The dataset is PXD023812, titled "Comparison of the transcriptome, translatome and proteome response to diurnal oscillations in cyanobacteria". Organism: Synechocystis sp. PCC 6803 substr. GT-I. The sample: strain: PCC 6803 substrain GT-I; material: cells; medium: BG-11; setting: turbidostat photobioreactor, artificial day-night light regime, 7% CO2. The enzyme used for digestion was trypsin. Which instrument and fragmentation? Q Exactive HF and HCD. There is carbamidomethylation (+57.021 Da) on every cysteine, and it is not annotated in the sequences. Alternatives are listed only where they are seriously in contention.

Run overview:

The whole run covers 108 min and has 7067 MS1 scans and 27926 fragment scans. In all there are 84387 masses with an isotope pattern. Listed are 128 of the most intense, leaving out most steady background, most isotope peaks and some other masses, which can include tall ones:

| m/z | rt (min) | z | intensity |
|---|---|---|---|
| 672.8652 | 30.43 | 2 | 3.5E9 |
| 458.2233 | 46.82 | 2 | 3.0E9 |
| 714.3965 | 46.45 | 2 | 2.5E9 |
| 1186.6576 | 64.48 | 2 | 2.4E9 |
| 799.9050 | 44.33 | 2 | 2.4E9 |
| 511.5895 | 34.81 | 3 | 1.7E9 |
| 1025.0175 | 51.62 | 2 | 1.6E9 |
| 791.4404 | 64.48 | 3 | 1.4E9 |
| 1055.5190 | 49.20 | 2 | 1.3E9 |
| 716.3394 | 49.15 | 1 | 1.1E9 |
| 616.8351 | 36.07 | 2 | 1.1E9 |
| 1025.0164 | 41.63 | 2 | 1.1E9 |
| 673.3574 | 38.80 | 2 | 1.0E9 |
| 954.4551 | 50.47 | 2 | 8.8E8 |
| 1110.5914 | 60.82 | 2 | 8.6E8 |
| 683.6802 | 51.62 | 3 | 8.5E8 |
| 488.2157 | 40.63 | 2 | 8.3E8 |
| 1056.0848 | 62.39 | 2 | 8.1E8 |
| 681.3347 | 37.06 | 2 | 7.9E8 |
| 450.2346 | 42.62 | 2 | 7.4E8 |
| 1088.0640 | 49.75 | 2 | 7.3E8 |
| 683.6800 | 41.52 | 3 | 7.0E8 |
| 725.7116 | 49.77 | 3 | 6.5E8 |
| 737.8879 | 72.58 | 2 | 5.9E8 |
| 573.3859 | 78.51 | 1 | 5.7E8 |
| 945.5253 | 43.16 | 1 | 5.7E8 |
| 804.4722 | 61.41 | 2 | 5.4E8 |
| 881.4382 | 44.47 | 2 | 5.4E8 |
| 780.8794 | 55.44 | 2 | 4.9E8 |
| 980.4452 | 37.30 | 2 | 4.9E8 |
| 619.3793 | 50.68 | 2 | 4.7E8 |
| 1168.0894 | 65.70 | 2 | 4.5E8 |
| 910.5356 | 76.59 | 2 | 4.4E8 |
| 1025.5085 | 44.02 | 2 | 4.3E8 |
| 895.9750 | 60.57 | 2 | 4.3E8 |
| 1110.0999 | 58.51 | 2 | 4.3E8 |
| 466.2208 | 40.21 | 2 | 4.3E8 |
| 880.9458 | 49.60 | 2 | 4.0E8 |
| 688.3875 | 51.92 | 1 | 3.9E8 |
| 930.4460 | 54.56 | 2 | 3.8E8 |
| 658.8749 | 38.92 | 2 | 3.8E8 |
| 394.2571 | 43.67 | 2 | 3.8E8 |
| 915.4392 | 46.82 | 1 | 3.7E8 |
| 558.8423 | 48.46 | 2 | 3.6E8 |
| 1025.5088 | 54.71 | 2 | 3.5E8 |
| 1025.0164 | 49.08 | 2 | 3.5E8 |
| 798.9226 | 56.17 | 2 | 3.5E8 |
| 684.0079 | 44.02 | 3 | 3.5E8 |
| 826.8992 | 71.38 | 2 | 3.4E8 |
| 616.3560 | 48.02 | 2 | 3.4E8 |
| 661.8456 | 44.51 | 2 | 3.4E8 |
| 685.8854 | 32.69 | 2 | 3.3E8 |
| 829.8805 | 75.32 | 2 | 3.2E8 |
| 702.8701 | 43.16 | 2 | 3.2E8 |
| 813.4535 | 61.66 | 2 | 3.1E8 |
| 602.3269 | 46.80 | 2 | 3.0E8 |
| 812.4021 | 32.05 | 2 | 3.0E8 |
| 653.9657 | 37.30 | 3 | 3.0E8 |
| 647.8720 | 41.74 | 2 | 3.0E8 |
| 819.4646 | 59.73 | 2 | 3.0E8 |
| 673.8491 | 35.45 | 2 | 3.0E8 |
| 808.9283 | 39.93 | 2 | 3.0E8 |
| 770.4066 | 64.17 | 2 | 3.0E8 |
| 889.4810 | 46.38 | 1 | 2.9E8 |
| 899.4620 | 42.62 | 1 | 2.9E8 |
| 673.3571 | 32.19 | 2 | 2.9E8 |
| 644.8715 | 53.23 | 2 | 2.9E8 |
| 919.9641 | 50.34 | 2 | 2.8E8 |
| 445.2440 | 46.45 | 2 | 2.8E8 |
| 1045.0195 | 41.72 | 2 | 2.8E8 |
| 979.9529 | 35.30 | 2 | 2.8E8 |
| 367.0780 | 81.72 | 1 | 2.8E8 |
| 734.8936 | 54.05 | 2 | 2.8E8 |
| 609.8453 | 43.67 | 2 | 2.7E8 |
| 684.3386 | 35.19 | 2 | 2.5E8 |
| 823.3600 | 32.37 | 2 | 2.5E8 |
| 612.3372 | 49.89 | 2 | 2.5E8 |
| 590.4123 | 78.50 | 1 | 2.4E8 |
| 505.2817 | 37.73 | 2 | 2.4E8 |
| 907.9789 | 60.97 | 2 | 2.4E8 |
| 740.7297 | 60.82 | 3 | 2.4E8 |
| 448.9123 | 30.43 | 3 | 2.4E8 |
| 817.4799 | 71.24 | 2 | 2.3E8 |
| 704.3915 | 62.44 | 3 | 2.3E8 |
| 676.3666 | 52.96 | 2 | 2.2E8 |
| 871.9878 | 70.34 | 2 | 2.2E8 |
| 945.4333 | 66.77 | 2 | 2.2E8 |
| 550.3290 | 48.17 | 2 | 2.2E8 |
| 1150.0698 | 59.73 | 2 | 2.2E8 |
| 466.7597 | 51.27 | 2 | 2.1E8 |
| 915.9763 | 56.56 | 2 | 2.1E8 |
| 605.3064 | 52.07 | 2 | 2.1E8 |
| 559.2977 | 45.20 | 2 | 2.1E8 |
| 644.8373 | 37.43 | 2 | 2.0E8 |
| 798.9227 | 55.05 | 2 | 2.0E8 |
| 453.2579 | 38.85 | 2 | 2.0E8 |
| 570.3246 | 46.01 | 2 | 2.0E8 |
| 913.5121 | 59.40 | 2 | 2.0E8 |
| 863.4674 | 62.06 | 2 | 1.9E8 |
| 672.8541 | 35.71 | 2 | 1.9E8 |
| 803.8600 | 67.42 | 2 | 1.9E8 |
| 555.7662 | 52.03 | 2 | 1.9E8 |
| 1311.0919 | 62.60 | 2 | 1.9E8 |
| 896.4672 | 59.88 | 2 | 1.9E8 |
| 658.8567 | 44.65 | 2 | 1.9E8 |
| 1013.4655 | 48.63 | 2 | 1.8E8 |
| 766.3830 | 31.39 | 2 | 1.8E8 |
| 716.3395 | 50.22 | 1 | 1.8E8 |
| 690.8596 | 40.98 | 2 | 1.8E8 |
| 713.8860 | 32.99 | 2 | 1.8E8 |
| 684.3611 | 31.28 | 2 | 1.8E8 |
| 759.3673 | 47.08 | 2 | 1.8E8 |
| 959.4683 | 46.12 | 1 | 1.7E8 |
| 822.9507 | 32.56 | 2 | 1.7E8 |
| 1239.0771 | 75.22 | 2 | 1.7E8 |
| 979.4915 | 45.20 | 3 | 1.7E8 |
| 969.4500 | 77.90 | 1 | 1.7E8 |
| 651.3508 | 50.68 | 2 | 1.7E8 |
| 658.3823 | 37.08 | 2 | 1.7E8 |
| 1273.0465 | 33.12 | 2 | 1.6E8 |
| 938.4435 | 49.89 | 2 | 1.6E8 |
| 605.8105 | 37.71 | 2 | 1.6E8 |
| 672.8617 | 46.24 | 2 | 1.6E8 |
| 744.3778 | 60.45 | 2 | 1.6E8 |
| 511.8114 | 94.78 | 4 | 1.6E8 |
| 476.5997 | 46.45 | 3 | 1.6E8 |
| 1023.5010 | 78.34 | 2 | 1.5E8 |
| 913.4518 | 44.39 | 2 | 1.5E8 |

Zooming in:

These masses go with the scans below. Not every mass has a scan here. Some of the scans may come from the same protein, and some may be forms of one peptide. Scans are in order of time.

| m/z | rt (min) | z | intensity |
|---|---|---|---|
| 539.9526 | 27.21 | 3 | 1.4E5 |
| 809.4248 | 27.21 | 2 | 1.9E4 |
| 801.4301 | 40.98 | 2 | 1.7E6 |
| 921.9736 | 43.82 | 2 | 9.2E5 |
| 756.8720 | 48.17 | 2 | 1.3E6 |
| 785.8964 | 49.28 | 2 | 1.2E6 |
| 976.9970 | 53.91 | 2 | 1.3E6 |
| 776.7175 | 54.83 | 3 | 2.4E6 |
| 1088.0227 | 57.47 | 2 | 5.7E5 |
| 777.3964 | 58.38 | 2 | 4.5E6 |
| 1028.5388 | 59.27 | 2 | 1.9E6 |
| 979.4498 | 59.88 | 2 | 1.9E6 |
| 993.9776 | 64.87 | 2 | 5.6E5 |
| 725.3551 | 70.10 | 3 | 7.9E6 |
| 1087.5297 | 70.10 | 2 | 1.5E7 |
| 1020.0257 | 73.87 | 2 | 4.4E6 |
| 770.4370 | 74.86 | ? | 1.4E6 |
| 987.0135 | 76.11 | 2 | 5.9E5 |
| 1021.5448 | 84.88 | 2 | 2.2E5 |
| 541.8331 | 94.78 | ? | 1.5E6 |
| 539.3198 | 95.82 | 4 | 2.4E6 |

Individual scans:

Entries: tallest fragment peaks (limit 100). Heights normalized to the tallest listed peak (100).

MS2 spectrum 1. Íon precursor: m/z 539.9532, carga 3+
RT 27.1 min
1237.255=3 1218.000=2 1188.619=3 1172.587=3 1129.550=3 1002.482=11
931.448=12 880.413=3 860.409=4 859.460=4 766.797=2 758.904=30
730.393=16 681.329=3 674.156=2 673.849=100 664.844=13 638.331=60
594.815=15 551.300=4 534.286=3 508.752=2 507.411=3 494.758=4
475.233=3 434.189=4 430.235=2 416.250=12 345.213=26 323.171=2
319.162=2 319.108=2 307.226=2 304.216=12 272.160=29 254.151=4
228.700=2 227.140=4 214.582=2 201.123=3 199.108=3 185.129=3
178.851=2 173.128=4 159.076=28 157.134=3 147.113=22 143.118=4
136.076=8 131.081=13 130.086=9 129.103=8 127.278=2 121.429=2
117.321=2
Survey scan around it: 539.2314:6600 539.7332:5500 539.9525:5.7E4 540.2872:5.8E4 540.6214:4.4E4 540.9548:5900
Ion assignments:
y1 147.113
y3 345.213
y4 416.250
y8 859.460
y9^2+ 494.758
y10^2+ 551.300
y11 1188.619
y11^2+ 594.815
y12^2+ 638.331
y13^2+ 673.849
y14^2+ 730.393
y15^2+ 758.904
b2 159.076
b3 272.160
y1-H2O 129.103
y1-NH3 130.086
y13-H2O^2+ 664.844
b3-H2O 254.151
a2 131.081
internal LA-CO 157.134
internal SL-CO 173.128
internal LA 185.129
internal PT 199.108
internal SL 201.123
ID: TGLASSLEGRTEAPTK
Confidence in the match: high, 99%
Source protein: Sll5034 protein (sll5034, Q6ZEU6)

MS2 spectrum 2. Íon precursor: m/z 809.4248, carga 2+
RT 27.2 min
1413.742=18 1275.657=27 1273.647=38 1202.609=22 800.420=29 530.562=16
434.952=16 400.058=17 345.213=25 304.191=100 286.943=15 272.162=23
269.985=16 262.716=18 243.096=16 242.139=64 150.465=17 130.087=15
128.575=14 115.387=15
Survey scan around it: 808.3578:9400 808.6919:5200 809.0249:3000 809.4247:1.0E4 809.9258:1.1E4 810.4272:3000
Ion assignments:
y3 345.213
y12 1275.657
b3 272.162
b12 1202.609
b13 1273.647
y1-NH3 130.087
parent-H2O^2+ 800.420
ID: TGLASSLEGRTEAPTK
Confidence in the match: fairly high, 90%
Source protein: Sll5034 protein (sll5034, Q6ZEU6)

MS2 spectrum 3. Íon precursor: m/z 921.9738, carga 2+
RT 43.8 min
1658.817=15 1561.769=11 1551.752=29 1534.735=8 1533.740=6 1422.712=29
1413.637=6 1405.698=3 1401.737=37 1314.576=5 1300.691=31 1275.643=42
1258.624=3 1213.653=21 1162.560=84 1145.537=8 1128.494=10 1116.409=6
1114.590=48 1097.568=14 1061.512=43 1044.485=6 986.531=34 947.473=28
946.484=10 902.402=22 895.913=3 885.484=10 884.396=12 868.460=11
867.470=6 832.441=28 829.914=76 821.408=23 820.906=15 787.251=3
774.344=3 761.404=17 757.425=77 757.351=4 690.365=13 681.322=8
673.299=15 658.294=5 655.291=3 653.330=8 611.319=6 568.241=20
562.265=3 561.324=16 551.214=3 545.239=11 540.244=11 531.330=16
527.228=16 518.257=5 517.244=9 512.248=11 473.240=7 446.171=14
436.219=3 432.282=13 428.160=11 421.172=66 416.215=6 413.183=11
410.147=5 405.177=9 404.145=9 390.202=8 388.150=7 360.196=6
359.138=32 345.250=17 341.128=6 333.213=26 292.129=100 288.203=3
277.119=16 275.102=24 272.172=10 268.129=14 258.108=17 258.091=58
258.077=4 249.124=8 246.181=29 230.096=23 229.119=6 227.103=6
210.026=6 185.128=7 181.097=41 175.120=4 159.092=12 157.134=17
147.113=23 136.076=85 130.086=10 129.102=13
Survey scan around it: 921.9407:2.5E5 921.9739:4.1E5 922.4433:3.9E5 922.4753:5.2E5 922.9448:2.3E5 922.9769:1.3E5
Ion assignments:
y1 147.113
y2 246.181
y3 345.250
y4 531.330
y6 757.425
y7 885.484
y8 986.531
y9 1114.590
y10 1213.653
y11 1300.691
y12 1401.737
y13 1561.769
y14 1658.817
y14^2+ 829.914
b2 185.128
y1-H2O 129.102
y1-NH3 130.086
y7-H2O 867.470
y7-NH3 868.460
y9-NH3 1097.568
y14-H2O^2+ 820.906
y14-NH3^2+ 821.408
a2 157.134
internal PCT-H2O 341.128
internal PCT 359.138
internal PEW 413.183
internal TSVQ 416.215
internal PCTS 446.171
internal PEWV 512.248
internal PCTSV 545.239
internal PEWVV 611.319
internal PCTSVQ 673.299
immonium W 159.092
ID: ALPCTSVQTQPEWVVK
Confidence in the match: high, 99%
Source protein: Sll0068 protein (sll0068, Q55138)

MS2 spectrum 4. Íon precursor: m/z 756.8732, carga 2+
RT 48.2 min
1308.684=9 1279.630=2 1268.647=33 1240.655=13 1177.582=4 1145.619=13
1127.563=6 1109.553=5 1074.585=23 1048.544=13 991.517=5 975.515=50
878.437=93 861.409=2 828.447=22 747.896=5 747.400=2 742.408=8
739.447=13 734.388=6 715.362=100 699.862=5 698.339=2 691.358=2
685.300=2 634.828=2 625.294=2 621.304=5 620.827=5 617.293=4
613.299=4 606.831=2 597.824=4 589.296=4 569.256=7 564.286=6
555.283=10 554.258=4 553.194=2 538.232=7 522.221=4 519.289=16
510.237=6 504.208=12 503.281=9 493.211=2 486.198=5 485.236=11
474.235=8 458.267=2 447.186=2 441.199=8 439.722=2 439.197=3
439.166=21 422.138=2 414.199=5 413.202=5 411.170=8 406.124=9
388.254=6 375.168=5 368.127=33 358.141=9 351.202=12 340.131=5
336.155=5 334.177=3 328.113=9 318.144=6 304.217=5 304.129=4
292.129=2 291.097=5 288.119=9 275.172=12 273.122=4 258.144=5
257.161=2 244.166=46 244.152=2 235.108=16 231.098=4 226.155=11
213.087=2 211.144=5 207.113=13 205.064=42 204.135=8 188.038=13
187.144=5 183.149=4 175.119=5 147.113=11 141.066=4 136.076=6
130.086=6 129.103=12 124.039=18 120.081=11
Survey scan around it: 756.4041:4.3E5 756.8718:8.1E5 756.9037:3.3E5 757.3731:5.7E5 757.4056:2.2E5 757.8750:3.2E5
Ion assignments:
y1 147.113
y2 275.172
y3 388.254
y4 503.281
y6 715.362
y7 828.447
y8 975.515
y9 1074.585
y10 1145.619
y11 1308.684
b2 205.064
b3 368.127
b4 439.166
b5 538.232
b6 685.300
y1-H2O 129.103
y1-NH3 130.086
y2-H2O 257.161
y2-NH3 258.144
y6-NH3 698.339
b2-CH4SO 141.066
b3-CH4SO 304.129
b4-CH4SO 375.168
b5-CH4SO 474.235
b6-CH4SO 621.304
b7-CH4SO 734.388
a3 340.131
a4 411.170
a5 510.237
internal PDD 328.113
internal YAV 334.177
internal IPDD 441.199
internal PDDIQ 569.256
immonium F 120.081
immonium Y 136.076
ID: GM(+15.99)YAVFIPDDIQK
Confidence in the match: high, 99%
Source protein: Sll5034 protein (sll5034, Q6ZEU6)

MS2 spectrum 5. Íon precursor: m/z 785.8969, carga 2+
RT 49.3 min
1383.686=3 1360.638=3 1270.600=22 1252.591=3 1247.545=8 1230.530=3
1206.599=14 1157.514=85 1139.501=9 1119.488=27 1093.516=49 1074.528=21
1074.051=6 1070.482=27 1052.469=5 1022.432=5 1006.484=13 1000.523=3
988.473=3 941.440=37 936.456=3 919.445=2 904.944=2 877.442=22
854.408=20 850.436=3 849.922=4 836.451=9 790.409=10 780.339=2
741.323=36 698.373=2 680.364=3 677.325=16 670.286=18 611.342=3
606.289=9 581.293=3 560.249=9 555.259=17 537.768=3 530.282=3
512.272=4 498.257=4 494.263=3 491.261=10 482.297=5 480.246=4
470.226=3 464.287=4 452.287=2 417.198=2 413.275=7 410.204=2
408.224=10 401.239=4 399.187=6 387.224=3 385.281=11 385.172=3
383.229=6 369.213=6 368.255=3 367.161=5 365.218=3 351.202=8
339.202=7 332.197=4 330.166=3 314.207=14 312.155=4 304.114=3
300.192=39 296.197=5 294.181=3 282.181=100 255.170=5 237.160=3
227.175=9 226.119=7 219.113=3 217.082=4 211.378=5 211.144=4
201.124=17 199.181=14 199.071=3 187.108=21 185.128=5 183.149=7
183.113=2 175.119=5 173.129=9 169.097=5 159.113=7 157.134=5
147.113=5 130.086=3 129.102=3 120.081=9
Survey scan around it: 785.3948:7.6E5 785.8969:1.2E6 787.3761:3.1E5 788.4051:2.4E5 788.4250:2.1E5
Ion assignments:
y1 147.113
y2 294.181
y3 351.202
y4 408.224
y5 555.259
y6 670.286
y7 741.323
y8 854.408
y9 941.440
y10 1070.482
y11 1157.514
y12 1270.600
y13 1383.686
b2 187.108
b3 300.192
b4 413.275
y1-H2O 129.102
y1-NH3 130.086
y5-CH4SO 491.261
y6-CH4SO 606.289
y7-CH4SO 677.325
y8-CH4SO 790.409
y9-CH4SO 877.442
y10-CH4SO 1006.484
y10-H2O 1052.469
y11-CH4SO 1093.516
y11-H2O 1139.501
y12-CH4SO 1206.599
y12-H2O 1252.591
b2-H2O 169.097
b3-H2O 282.181
b5-H2O 482.297
b6-H2O 611.342
b7-H2O 698.373
a2 159.113
a4 385.281
internal LA-CO 157.134
internal SL-CO 173.129
internal SL-H2O 183.113
internal LA 185.128
internal SE-H2O 199.071
internal LL-CO 199.181
internal SL 201.124
internal SE 217.082
internal LL 227.175
internal SLL-H2O 296.197
internal SES 304.114
internal LSE-H2O 312.155
internal SLL 314.207
internal LSE 330.166
internal SLLS 401.239
internal LSES 417.198
immonium F 120.081
ID: VSLLSESLADM(+15.99)GGFK via the M+1 peak
Confidence in the match: high, 99%
Source protein: Peptide chain release factor 1 (prfA, P74707)

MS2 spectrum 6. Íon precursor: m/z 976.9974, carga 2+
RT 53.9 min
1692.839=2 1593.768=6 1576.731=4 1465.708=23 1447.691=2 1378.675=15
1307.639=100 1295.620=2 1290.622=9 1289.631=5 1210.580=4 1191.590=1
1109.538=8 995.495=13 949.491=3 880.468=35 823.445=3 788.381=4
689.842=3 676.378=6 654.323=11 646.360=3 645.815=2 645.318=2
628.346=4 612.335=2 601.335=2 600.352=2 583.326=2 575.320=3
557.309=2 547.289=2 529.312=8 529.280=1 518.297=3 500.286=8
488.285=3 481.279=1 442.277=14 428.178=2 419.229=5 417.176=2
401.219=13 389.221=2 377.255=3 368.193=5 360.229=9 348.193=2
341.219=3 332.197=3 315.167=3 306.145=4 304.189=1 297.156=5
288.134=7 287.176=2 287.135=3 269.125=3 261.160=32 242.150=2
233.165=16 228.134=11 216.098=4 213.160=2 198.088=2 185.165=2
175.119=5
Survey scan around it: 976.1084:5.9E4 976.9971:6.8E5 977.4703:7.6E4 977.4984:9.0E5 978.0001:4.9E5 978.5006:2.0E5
Ion assignments:
y1 175.119
y4 442.277
y5 529.312
y6 676.378
y7 823.445
y8 880.468
y9 995.495
y10 1109.538
y11 1210.580
y12 1307.639
y12^2+ 654.323
y13 1378.675
y13^2+ 689.842
y14 1465.708
y15 1593.768
y16 1692.839
b2 261.160
b3 360.229
b4 488.285
b5 575.320
b6 646.360
y12-H2O 1289.631
y12-NH3 1290.622
y12-H2O^2+ 645.318
y12-NH3^2+ 645.815
y14-H2O 1447.691
y15-NH3 1576.731
y15-H2O^2+ 788.381
b5-H2O 557.309
b6-H2O 628.346
a2 233.165
internal LV-CO 185.165
internal QS-H2O 198.088
internal LV 213.160
internal QS 216.098
internal VQ 228.134
internal QSA-H2O 269.125
internal QSA 287.135
internal VQS-H2O 297.156
internal VQS 315.167
internal LVQ 341.219
internal PTNN(+0.98) 428.178
ID: FLVQSAPTNN(+0.98)GFFSPAVR
Confidence in the match: high, 99%
Source protein: Iron-regulated protein (frpC, P73019)

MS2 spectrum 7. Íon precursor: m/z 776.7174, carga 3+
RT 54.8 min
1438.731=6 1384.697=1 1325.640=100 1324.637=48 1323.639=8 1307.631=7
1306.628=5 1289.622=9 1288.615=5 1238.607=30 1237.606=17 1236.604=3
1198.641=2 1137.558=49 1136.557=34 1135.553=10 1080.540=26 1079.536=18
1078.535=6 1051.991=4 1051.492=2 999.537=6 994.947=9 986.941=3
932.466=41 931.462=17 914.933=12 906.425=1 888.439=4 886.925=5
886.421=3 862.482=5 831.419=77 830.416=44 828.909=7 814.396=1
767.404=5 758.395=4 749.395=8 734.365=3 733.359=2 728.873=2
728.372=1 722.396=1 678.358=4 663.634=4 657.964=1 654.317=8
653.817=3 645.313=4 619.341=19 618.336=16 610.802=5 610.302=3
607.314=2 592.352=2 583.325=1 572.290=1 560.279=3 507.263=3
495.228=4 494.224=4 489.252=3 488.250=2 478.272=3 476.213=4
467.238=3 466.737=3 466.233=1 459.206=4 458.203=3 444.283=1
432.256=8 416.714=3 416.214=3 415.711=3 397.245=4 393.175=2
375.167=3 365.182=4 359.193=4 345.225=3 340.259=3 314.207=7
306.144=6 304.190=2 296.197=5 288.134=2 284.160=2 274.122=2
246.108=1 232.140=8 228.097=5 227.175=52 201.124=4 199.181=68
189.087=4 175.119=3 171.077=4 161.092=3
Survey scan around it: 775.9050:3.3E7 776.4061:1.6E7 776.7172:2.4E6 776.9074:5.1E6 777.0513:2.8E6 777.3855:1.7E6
Ion assignments:
y1 175.119
y2 232.140
y6 678.358
y7 749.395
y8 862.482
y9 999.537
y11 1198.641
y13 1384.697
y14^2+ 728.372
y17^2+ 828.909
y18^2+ 886.421
y19^2+ 914.933
y20^2+ 994.947
y20^3+ 663.634
y21^2+ 1051.492
b2 227.175
b3 340.259
y19-NH3^2+ 906.425
a2 199.181
y14^2+ 13C 728.873
y18^2+ 13C 886.925
y21^2+ 13C 1051.991
ID: LLICGN(+0.98)GGSAADAQHLAAEFVGR
Confidence in the match: high, 99%
Source protein: Phosphoheptose isomerase (gmhA, Q55797)

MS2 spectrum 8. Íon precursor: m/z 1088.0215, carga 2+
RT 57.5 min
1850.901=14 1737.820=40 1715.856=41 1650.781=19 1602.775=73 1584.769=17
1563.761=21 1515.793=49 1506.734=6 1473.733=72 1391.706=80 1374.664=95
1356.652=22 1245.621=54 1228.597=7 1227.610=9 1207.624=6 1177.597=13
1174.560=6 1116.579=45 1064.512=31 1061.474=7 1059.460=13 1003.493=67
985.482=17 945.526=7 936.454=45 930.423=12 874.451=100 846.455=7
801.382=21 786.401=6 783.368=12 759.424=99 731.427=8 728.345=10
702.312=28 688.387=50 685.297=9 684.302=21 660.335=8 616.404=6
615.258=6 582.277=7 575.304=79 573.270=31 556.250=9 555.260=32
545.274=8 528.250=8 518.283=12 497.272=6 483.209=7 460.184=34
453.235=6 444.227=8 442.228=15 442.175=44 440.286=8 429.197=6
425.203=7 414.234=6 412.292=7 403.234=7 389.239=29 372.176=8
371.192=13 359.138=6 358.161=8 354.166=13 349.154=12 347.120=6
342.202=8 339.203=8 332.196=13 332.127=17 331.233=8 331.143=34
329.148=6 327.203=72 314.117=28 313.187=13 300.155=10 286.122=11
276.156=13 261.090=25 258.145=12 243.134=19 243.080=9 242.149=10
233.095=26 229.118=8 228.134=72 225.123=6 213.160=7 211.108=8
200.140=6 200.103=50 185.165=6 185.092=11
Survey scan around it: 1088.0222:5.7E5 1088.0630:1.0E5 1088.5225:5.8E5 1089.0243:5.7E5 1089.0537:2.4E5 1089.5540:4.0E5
Ion assignments:
y2 276.156
y3 389.239
y4 518.283
y5 575.304
y6 688.387
y7 759.424
y8 874.451
y9 1003.493
y10 1116.579
y11 1245.621
y12 1374.664
y13 1473.733
y14 1602.775
y15 1715.856
b2 261.090
b3 332.127
b4 460.184
b5 573.270
b6 702.312
b7 801.382
b8 930.423
b9 1059.460
y2-H2O 258.145
y9-H2O 985.482
y11-H2O 1227.610
y11-NH3 1228.597
y12-H2O 1356.652
y14-H2O 1584.769
b2-H2O 243.080
b3-H2O 314.117
b4-H2O 442.175
b5-H2O 555.260
b6-H2O 684.302
b7-H2O 783.368
a2 233.095
a5 545.274
internal AQ 200.103
internal EV-H2O 211.108
internal LE-H2O 225.123
internal EV 229.118
internal QL 242.149
internal LE 243.134
internal N(+0.98)AI 300.155
internal AQL 313.187
internal MAQ 331.143
internal LEV 342.202
internal EEL-H2O 354.166
internal EVE 358.161
internal QLE 371.192
internal EEL 372.176
internal LEN(+0.98)A 429.197
internal AQLE 442.228
internal MAQL 444.227
ID: EMAQLEVEELEN(+0.98)AIGELEK
Confidence in the match: high, 99%
Source protein: Peptide chain release factor 1 (prfA, P74707)

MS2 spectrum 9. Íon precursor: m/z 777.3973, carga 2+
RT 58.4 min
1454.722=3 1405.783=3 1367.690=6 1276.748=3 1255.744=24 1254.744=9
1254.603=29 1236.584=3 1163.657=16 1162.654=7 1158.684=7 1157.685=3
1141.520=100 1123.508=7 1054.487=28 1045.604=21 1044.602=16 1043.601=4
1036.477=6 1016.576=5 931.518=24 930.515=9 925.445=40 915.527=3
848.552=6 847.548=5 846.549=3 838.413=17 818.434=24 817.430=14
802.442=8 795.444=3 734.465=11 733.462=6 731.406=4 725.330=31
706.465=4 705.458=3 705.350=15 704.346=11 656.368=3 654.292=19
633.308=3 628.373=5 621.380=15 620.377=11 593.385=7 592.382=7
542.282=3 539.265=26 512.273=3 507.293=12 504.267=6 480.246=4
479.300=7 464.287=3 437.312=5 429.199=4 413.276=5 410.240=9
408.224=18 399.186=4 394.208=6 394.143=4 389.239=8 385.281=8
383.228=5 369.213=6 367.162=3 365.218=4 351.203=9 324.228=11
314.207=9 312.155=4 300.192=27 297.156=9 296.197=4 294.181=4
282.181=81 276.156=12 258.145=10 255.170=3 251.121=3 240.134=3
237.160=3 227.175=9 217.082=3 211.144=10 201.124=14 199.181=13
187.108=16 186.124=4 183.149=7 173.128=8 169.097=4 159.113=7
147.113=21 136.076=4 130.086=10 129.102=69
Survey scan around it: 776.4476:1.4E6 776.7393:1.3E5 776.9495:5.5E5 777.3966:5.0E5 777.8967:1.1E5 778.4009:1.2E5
Ion assignments:
y1 147.113
y2 294.181
y3 351.203
y4 408.224
y5 539.265
y6 654.292
y7 725.330
y8 838.413
y9 925.445
y10 1054.487
y11 1141.520
y12 1254.603
y13 1367.690
y14 1454.722
b2 187.108
b3 300.192
b4 413.276
y1-H2O 129.102
y1-NH3 130.086
y10-H2O 1036.477
y11-H2O 1123.508
y12-H2O 1236.584
b2-H2O 169.097
b3-H2O 282.181
a2 159.113
a4 385.281
internal SL-CO 173.128
internal LL-CO 199.181
internal SL 201.124
internal SE 217.082
internal LL 227.175
internal SLL-H2O 296.197
internal SLL 314.207
ID: VSLLSESLADMGGFK
Confidence in the match: high, 99%
Source protein: Peptide chain release factor 1 (prfA, P74707)

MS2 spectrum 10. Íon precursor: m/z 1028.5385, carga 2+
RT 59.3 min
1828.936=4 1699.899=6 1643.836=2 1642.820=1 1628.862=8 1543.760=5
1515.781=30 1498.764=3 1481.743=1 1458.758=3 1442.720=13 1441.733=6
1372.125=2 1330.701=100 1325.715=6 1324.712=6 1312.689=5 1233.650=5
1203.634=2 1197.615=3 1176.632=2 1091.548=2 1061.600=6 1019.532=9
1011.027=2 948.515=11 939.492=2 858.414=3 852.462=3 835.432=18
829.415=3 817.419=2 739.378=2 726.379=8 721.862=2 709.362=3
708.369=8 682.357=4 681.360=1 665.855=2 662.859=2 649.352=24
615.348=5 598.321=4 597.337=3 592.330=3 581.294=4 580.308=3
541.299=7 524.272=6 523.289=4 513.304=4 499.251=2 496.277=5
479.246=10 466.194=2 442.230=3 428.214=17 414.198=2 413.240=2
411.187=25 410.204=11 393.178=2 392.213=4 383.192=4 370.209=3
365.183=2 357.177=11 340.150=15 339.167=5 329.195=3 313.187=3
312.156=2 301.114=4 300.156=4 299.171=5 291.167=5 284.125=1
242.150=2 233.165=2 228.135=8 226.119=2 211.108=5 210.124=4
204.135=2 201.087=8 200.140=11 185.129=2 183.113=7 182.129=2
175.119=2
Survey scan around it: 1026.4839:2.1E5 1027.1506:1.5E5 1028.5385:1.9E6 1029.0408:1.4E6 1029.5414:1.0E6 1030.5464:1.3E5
Ion assignments:
y2 204.135
y3 291.167
y4 392.213
y5 479.246
y6 592.330
y7 649.352
y8 835.432
y9 948.515
y10 1061.600
y11 1176.632
y12 1233.650
y13 1330.701
y13^2+ 665.855
y14 1458.758
y15 1515.781
y16 1628.862
y17 1699.899
y18 1828.936
b2 228.135
b3 357.177
b4 428.214
b5 541.299
b6 598.321
b7 726.379
y8-H2O 817.419
y13-H2O 1312.689
y14-NH3 1441.733
y15-NH3 1498.764
b2-H2O 210.124
b2-NH3 211.108
b3-H2O 339.167
b3-NH3 340.150
b4-H2O 410.204
b4-NH3 411.187
b5-H2O 523.289
b5-NH3 524.272
b6-H2O 580.308
b6-NH3 581.294
b7-H2O 708.369
b12-H2O 1203.634
a2 200.140
a5 513.304
parent-H2O^2+ 1019.532
internal AL 185.129
internal EA 201.087
internal QP 226.119
internal ALG 242.150
internal LGQ 299.171
internal VEA 300.156
internal ALGQ 370.209
internal PGDI 383.192
internal VEAL 413.240
internal PGDIL 496.277
internal PGDILW 682.357
ID: QVEALGQPGDILWGLSTSGK
Confidence in the match: high, 99%
Source protein: Phosphoheptose isomerase (gmhA, Q55797)

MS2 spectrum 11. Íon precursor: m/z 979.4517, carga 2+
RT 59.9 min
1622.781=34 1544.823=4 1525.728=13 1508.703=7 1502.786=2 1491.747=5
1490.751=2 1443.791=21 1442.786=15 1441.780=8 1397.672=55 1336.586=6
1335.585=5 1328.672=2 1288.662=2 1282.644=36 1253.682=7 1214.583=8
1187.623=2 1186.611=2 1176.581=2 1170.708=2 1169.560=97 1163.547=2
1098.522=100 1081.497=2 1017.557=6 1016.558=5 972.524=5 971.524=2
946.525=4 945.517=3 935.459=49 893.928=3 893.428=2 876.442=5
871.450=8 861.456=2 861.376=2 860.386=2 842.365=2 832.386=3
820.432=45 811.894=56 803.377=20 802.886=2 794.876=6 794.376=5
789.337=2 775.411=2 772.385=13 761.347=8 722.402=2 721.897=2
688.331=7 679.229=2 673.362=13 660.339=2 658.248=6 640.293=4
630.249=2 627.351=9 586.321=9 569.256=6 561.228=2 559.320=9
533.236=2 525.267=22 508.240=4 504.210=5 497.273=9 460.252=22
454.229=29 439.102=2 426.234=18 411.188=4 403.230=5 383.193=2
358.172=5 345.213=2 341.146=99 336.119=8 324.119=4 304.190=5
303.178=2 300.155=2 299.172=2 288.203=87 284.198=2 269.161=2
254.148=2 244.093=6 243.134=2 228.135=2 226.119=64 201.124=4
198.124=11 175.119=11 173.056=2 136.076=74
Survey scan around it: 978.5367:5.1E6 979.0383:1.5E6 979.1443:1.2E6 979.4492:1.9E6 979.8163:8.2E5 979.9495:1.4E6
Ion assignments:
y1 175.119
y2 288.203
y3 403.230
y4 460.252
y5 559.320
y6 673.362
y7 820.432
y8 935.459
y9 1098.522
y10 1169.560
y11 1282.644
y12 1397.672
y13 1525.728
y14 1622.781
y14^2+ 811.894
y15^2+ 893.428
b2 173.056
b3 336.119
b5 561.228
b7 789.337
b8 860.386
y9-NH3 1081.497
y13-NH3 1508.703
y14-H2O^2+ 802.886
y14-NH3^2+ 803.377
b6-H2O 658.248
b8-H2O 842.365
a5 533.236
a7 761.347
a8 832.386
internal PQ-CO 198.124
internal PQ 226.119
internal QD 244.093
internal DLA 300.155
internal PQD 341.146
internal PQDL 454.229
internal YPQD 504.210
internal PQDLA 525.267
internal PQDLAY 688.331
immonium Y 136.076
y15^2+ 13C 893.928
ID: DGYPQDLAYDFNVGDLR
Confidence in the match: high, 99%
Source protein: Sll5034 protein (sll5034, Q6ZEU6)

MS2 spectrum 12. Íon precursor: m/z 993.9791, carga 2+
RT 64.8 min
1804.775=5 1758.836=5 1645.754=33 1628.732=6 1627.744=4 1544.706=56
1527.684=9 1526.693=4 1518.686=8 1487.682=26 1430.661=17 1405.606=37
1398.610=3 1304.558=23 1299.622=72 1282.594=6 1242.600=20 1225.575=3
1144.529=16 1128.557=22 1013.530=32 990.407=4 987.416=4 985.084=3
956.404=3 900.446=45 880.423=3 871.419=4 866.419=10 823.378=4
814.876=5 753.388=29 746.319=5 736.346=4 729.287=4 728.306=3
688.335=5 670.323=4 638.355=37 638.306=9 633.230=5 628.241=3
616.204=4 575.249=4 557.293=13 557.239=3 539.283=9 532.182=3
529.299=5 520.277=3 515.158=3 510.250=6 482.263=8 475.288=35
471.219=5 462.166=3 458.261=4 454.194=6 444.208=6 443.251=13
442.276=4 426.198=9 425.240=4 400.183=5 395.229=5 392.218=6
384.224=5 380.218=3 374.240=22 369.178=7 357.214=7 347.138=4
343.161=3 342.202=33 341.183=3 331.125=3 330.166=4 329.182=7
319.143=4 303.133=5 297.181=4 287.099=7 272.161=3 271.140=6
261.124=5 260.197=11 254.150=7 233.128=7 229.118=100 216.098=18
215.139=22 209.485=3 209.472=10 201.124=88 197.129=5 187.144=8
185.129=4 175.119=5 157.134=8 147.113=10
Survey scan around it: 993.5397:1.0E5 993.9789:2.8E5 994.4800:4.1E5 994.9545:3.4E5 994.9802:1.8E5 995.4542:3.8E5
Ion assignments:
y1 147.113
y2 260.197
y3 374.240
y4 475.288
y5 638.355
y7 900.446
y8 1013.530
y9 1128.557
y10 1242.600
y11 1299.622
y12 1430.661
y13 1487.682
y14 1544.706
y15 1645.754
y15^2+ 823.378
y16 1758.836
b2 229.118
b3 342.202
b4 443.251
b6 557.293
b7 688.335
y3-NH3 357.214
y4-NH3 458.261
y6-NH3 736.346
y10-NH3 1225.575
y11-NH3 1282.594
y14-H2O 1526.693
y14-NH3 1527.684
y15-H2O 1627.744
y15-NH3 1628.732
b4-H2O 425.240
b5-H2O 482.263
b6-H2O 539.283
b7-H2O 670.323
a2 201.124
a6 529.299
internal LT-CO 187.144
internal LT-H2O 197.129
internal LT 215.139
internal TN 216.098
internal LTG-H2O 254.150
internal LTG 272.161
internal GND 287.099
internal TNL 329.182
internal NDL 343.161
internal TGGM 347.138
internal GNDL 400.183
ID: DILTGGMGNDLFDYTNLK
Confidence in the match: high, 99%
Source protein: Iron-regulated protein (frpC, P73019)
Further peaks fit a co-eluting peptide: AIGDNLTCMFIDQGFMR [z=2] - y1 175.119, b2 185.129, b5 471.219, y4 510.250, y5 638.306, y7 866.419, y9 1144.529, y10 1304.558, y11 1405.606, y12 1518.686, y15 1804.775

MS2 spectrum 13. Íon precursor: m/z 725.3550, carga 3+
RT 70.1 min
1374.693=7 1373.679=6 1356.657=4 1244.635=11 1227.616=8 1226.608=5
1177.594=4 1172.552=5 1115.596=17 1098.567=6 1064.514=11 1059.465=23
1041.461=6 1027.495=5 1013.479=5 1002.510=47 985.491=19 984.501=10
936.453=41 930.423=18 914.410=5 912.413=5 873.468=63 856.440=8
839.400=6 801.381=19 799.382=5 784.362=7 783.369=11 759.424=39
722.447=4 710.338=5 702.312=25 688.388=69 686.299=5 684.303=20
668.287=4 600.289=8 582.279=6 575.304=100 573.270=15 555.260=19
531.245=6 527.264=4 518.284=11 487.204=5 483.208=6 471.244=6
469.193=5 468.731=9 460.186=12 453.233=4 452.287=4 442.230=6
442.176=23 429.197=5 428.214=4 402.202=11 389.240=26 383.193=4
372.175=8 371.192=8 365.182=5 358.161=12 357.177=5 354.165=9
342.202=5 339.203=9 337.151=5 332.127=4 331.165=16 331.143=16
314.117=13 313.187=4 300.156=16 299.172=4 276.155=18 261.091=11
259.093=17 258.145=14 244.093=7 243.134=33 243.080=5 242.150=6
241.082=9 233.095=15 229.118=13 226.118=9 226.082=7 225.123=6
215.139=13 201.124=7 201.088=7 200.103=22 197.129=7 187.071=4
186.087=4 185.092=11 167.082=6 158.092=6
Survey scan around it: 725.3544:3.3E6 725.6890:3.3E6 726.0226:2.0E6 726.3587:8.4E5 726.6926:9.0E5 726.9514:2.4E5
Against scan 8, this peptide measures about 0.99 Da lighter. The peaks in common include scan 8's b8, b9, y2, y3, y4, y5, y6 and y7. Moved by the same mass: scan 8's y8 to 873.468, y9 to 1002.510, y10 to 1115.596, y11 to 1244.635, y12 to 1373.679.
Ion assignments:
y2 276.155
y3 389.240
y4 518.284
y5 575.304
y6 688.388
y7 759.424
y8 873.468
y9 1002.510
y10 1115.596
y11 1244.635
y12 1373.679
b2 261.091
b3 332.127
b4 460.186
b5 573.270
b6 702.312
b7 801.381
b8 930.423
b9 1059.465
b10 1172.552
y2-H2O 258.145
y8-NH3 856.440
y9-H2O 984.501
y9-NH3 985.491
y10-NH3 1098.567
y11-NH3 1227.616
y12-NH3 1356.657
b2-H2O 243.080
b3-H2O 314.117
b4-H2O 442.176
b5-H2O 555.260
b6-H2O 684.303
b7-H2O 783.369
b7-NH3 784.362
b8-H2O 912.413
b9-H2O 1041.461
a2 233.095
internal NA-CO 158.092
internal NA 186.087
internal GE 187.071
internal AQ 200.103
internal EV-CO 201.124
internal LE-CO 215.139
internal LE-H2O 225.123
internal EN-H2O 226.082
internal EV 229.118
internal EE-H2O 241.082
internal QL 242.150
internal LE 243.134
internal EN 244.093
internal EE 259.093
internal NAI 299.172
internal IGE 300.156
internal AQL 313.187
internal MAQ 331.143
internal LEV 342.202
internal EEL-H2O 354.165
internal LEN 357.177
internal EVE 358.161
internal QLE 371.192
internal EEL 372.175
internal LENA 428.214
internal GELE 429.197
internal AQLE 442.230
internal LEVE 471.244
internal EVEE 487.204
y12 13C 1374.693
ID: EMAQLEVEELENAIGELEK
Confidence in the match: high, 99%
Source protein: Peptide chain release factor 1 (prfA, P74707)

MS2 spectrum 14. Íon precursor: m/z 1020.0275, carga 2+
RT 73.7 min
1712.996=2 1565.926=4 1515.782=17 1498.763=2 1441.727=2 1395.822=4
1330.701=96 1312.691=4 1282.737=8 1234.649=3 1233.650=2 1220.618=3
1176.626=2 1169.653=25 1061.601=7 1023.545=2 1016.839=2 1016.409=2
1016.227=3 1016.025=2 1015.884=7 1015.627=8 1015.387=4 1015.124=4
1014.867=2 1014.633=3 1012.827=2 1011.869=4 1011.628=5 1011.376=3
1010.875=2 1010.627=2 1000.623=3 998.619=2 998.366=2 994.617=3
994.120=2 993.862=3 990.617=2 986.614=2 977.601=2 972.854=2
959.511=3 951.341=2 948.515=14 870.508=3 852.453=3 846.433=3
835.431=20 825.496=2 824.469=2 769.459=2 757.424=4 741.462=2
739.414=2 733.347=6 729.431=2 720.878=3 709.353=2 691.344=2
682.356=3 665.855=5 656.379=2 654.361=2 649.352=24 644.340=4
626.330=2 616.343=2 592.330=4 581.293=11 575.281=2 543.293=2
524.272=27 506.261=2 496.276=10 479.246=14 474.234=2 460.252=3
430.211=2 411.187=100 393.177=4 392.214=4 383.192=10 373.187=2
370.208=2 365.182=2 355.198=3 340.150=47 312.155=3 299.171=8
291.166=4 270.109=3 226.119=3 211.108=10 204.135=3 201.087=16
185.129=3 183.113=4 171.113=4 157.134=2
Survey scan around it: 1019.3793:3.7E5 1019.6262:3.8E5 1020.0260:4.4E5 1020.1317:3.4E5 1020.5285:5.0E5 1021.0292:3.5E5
Relative to scan 10, the neutral mass is about 17.02 Da lighter. Shared peaks include scan 10's y8, y9, y10, y11, y12, y13, y13^2+ and y15. Shifted by that mass: scan 10's b2 to 211.108, b3 to 340.150, b4 to 411.187, b5 to 524.272, b6 to 581.293.
Ion assignments:
y2 204.135
y3 291.166
y4 392.214
y5 479.246
y6 592.330
y7 649.352
y8 835.431
y9 948.515
y10 1061.601
y11 1176.626
y12 1233.650
y13 1330.701
y13^2+ 665.855
y15 1515.782
b2 211.108
b3 340.150
b4 411.187
b5 524.272
b6 581.293
b7 709.353
y13-H2O 1312.691
y14-NH3 1441.727
y14-H2O^2+ 720.878
y15-NH3 1498.763
b4-H2O 393.177
b5-H2O 506.261
b7-H2O 691.344
a2 183.113
a3 312.155
a4 383.192
a5 496.276
internal AL-CO 157.134
internal LG 171.113
internal AL 185.129
internal EA 201.087
internal QP 226.119
internal PGD 270.109
internal LGQ 299.171
internal ALGQ 370.208
internal PGDILW 682.356
y12 13C 1234.649
ID: (-17.03)-QVEALGQPGDILWGLSTSGK
Confidence in the match: high, 99%
Source protein: Phosphoheptose isomerase (gmhA, Q55797)
Further peaks fit a co-eluting peptide: TPQFGLLLPILLGTDGQQK [z=2] - y4 460.252, b4 474.234, y5 575.281, b6 644.340, y7 733.347, b7 757.424, y8 846.433, b8 870.508, y9 959.511, y11 1169.653, y12 1282.737, y13 1395.822, y15 1565.926, y16 1712.996

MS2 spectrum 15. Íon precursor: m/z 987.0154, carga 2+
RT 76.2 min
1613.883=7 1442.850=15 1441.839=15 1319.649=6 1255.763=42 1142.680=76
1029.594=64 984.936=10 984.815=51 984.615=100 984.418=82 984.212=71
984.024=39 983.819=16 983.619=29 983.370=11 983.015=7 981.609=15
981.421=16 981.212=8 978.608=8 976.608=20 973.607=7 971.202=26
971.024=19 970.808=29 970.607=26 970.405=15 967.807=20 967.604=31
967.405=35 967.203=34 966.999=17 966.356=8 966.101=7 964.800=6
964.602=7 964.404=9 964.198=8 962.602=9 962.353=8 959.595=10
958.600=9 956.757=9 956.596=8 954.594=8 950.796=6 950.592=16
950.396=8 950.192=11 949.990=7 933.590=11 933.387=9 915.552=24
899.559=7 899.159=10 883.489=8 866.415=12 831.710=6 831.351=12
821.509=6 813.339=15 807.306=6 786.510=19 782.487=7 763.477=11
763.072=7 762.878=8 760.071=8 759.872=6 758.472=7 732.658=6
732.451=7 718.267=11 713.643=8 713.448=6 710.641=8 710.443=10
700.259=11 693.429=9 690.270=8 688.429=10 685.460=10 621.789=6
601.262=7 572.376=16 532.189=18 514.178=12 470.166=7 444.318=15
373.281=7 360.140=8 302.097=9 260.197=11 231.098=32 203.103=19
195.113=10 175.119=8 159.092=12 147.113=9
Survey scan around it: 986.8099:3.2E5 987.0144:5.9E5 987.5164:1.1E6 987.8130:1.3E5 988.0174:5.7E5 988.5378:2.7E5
Ion assignments:
y1 147.113
y2 260.197
y3 373.281
y4 444.318
y5 572.376
y6 685.460
y7 786.510
y8 915.552
y9 1029.594
y10 1142.680
y11 1255.763
y12 1441.839
y14 1613.883
b2 231.098
b3 360.140
b5 532.189
b6 718.267
b7 831.351
b5-H2O 514.178
b6-H2O 700.259
b7-H2O 813.339
a2 203.103
a6 690.270
internal EGD 302.097
immonium W 159.092
y12 13C 1442.850
ID: TEEGDWLLNETIQALLK
Confidence in the match: high, 99%
Source protein: Sll0068 protein (sll0068, Q55138)

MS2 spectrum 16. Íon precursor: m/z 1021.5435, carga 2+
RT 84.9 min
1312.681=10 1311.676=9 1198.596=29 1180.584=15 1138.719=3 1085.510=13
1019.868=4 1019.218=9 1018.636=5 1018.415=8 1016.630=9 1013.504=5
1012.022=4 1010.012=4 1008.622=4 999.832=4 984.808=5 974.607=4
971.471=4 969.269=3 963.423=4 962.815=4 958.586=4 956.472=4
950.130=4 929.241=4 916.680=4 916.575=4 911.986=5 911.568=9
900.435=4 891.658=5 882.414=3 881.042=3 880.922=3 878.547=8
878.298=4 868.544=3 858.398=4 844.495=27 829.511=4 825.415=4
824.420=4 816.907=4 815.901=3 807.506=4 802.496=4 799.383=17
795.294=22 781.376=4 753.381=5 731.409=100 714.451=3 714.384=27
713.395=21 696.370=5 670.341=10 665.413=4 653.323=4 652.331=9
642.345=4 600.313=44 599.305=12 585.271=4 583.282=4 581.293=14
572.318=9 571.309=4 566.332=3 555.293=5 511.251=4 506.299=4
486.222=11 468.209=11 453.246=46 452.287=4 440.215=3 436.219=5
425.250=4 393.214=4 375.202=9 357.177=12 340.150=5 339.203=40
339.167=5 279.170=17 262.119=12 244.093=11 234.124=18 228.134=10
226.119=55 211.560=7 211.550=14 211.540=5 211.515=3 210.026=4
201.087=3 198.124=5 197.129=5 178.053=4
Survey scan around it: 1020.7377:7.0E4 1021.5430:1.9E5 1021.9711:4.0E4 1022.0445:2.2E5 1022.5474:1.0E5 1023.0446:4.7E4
Ion assignments:
y2 279.170
y3 393.214
y4 506.299
y6 731.409
y7 844.495
b4 486.222
b5 599.305
b6 670.341
b7 799.383
b8 900.435
b9 971.471
b10 1085.510
b11 1198.596
b12 1311.676
y3-H2O 375.202
y6-NH3 714.384
b3-H2O 340.150
b4-H2O 468.209
b5-H2O 581.293
b6-H2O 652.331
b7-H2O 781.376
b8-H2O 882.414
b11-H2O 1180.584
a5 571.309
a6 642.345
internal LPQ 339.203
internal LDQ 357.177
internal ILPQ 452.287
internal PQLN 453.246
internal PQLNF 600.313
b12 13C 1312.681
ID: ELDQLAETANILPQLNFL
Confidence in the match: high, 99%
Source protein: Slr2103 protein (slr2103, P73931)

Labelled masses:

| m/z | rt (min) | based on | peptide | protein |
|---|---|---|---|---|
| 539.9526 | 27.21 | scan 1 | TGLASSLEGRTEAPTK | Sll5034 protein (Q6ZEU6) |
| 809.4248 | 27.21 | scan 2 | TGLASSLEGRTEAPTK | Sll5034 protein (Q6ZEU6) |
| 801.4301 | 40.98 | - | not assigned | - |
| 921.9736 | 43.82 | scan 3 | ALPCTSVQTQPEWVVK | Sll0068 protein (Q55138) |
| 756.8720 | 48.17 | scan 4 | GM(+15.99)YAVFIPDDIQK | Sll5034 protein (Q6ZEU6) |
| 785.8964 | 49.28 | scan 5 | VSLLSESLADM(+15.99)GGFK via the M+1 peak | prfA |
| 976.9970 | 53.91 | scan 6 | FLVQSAPTNN(+0.98)GFFSPAVR | frpC |
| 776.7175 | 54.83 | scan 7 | LLICGN(+0.98)GGSAADAQHLAAEFVGR | gmhA |
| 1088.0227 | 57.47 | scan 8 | EMAQLEVEELEN(+0.98)AIGELEK | prfA |
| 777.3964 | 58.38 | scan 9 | VSLLSESLADMGGFK | prfA |
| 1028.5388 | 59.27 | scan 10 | QVEALGQPGDILWGLSTSGK | gmhA |
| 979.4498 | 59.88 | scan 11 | DGYPQDLAYDFNVGDLR | Sll5034 protein (Q6ZEU6) |
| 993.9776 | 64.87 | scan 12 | DILTGGMGNDLFDYTNLK | frpC |
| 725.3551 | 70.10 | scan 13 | EMAQLEVEELENAIGELEK | prfA |
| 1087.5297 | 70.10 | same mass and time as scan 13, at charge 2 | EMAQLEVEELENAIGELEK | prfA |
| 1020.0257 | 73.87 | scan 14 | (-17.03)-QVEALGQPGDILWGLSTSGK | gmhA |
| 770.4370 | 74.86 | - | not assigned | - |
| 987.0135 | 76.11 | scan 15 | TEEGDWLLNETIQALLK | Sll0068 protein (Q55138) |
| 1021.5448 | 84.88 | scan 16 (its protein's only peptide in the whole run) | ELDQLAETANILPQLNFL | Slr2103 protein (P73931) (rests on one peptide) |
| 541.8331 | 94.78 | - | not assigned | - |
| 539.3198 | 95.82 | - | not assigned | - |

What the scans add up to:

- Scans 1, 2, 4 and 11: 3 peptides of Sll5034 protein (sll5034, Q6ZEU6). These scans cover residues 56-71 and 171-200 of its 207 residues.
- Scans 3 and 15: 2 peptides of Sll0068 protein (sll0068, Q55138). These scans cover residues 71-86 and 837-853 of its 1239 residues.
- Scans 5, 8, 9 and 13: 2 peptides of Peptide chain release factor 1 (prfA, P74707). These scans cover residues 81-99 and 151-165 of its 365 residues.
- Scans 6 and 12: 2 peptides of Iron-regulated protein (frpC, P73019). These scans cover residues 451-468 and 497-514 of its 591 residues.
- Scans 7, 10 and 14: 2 peptides of Phosphoheptose isomerase (gmhA, Q55797). These scans cover residues 41-63 and 99-118 of its 194 residues.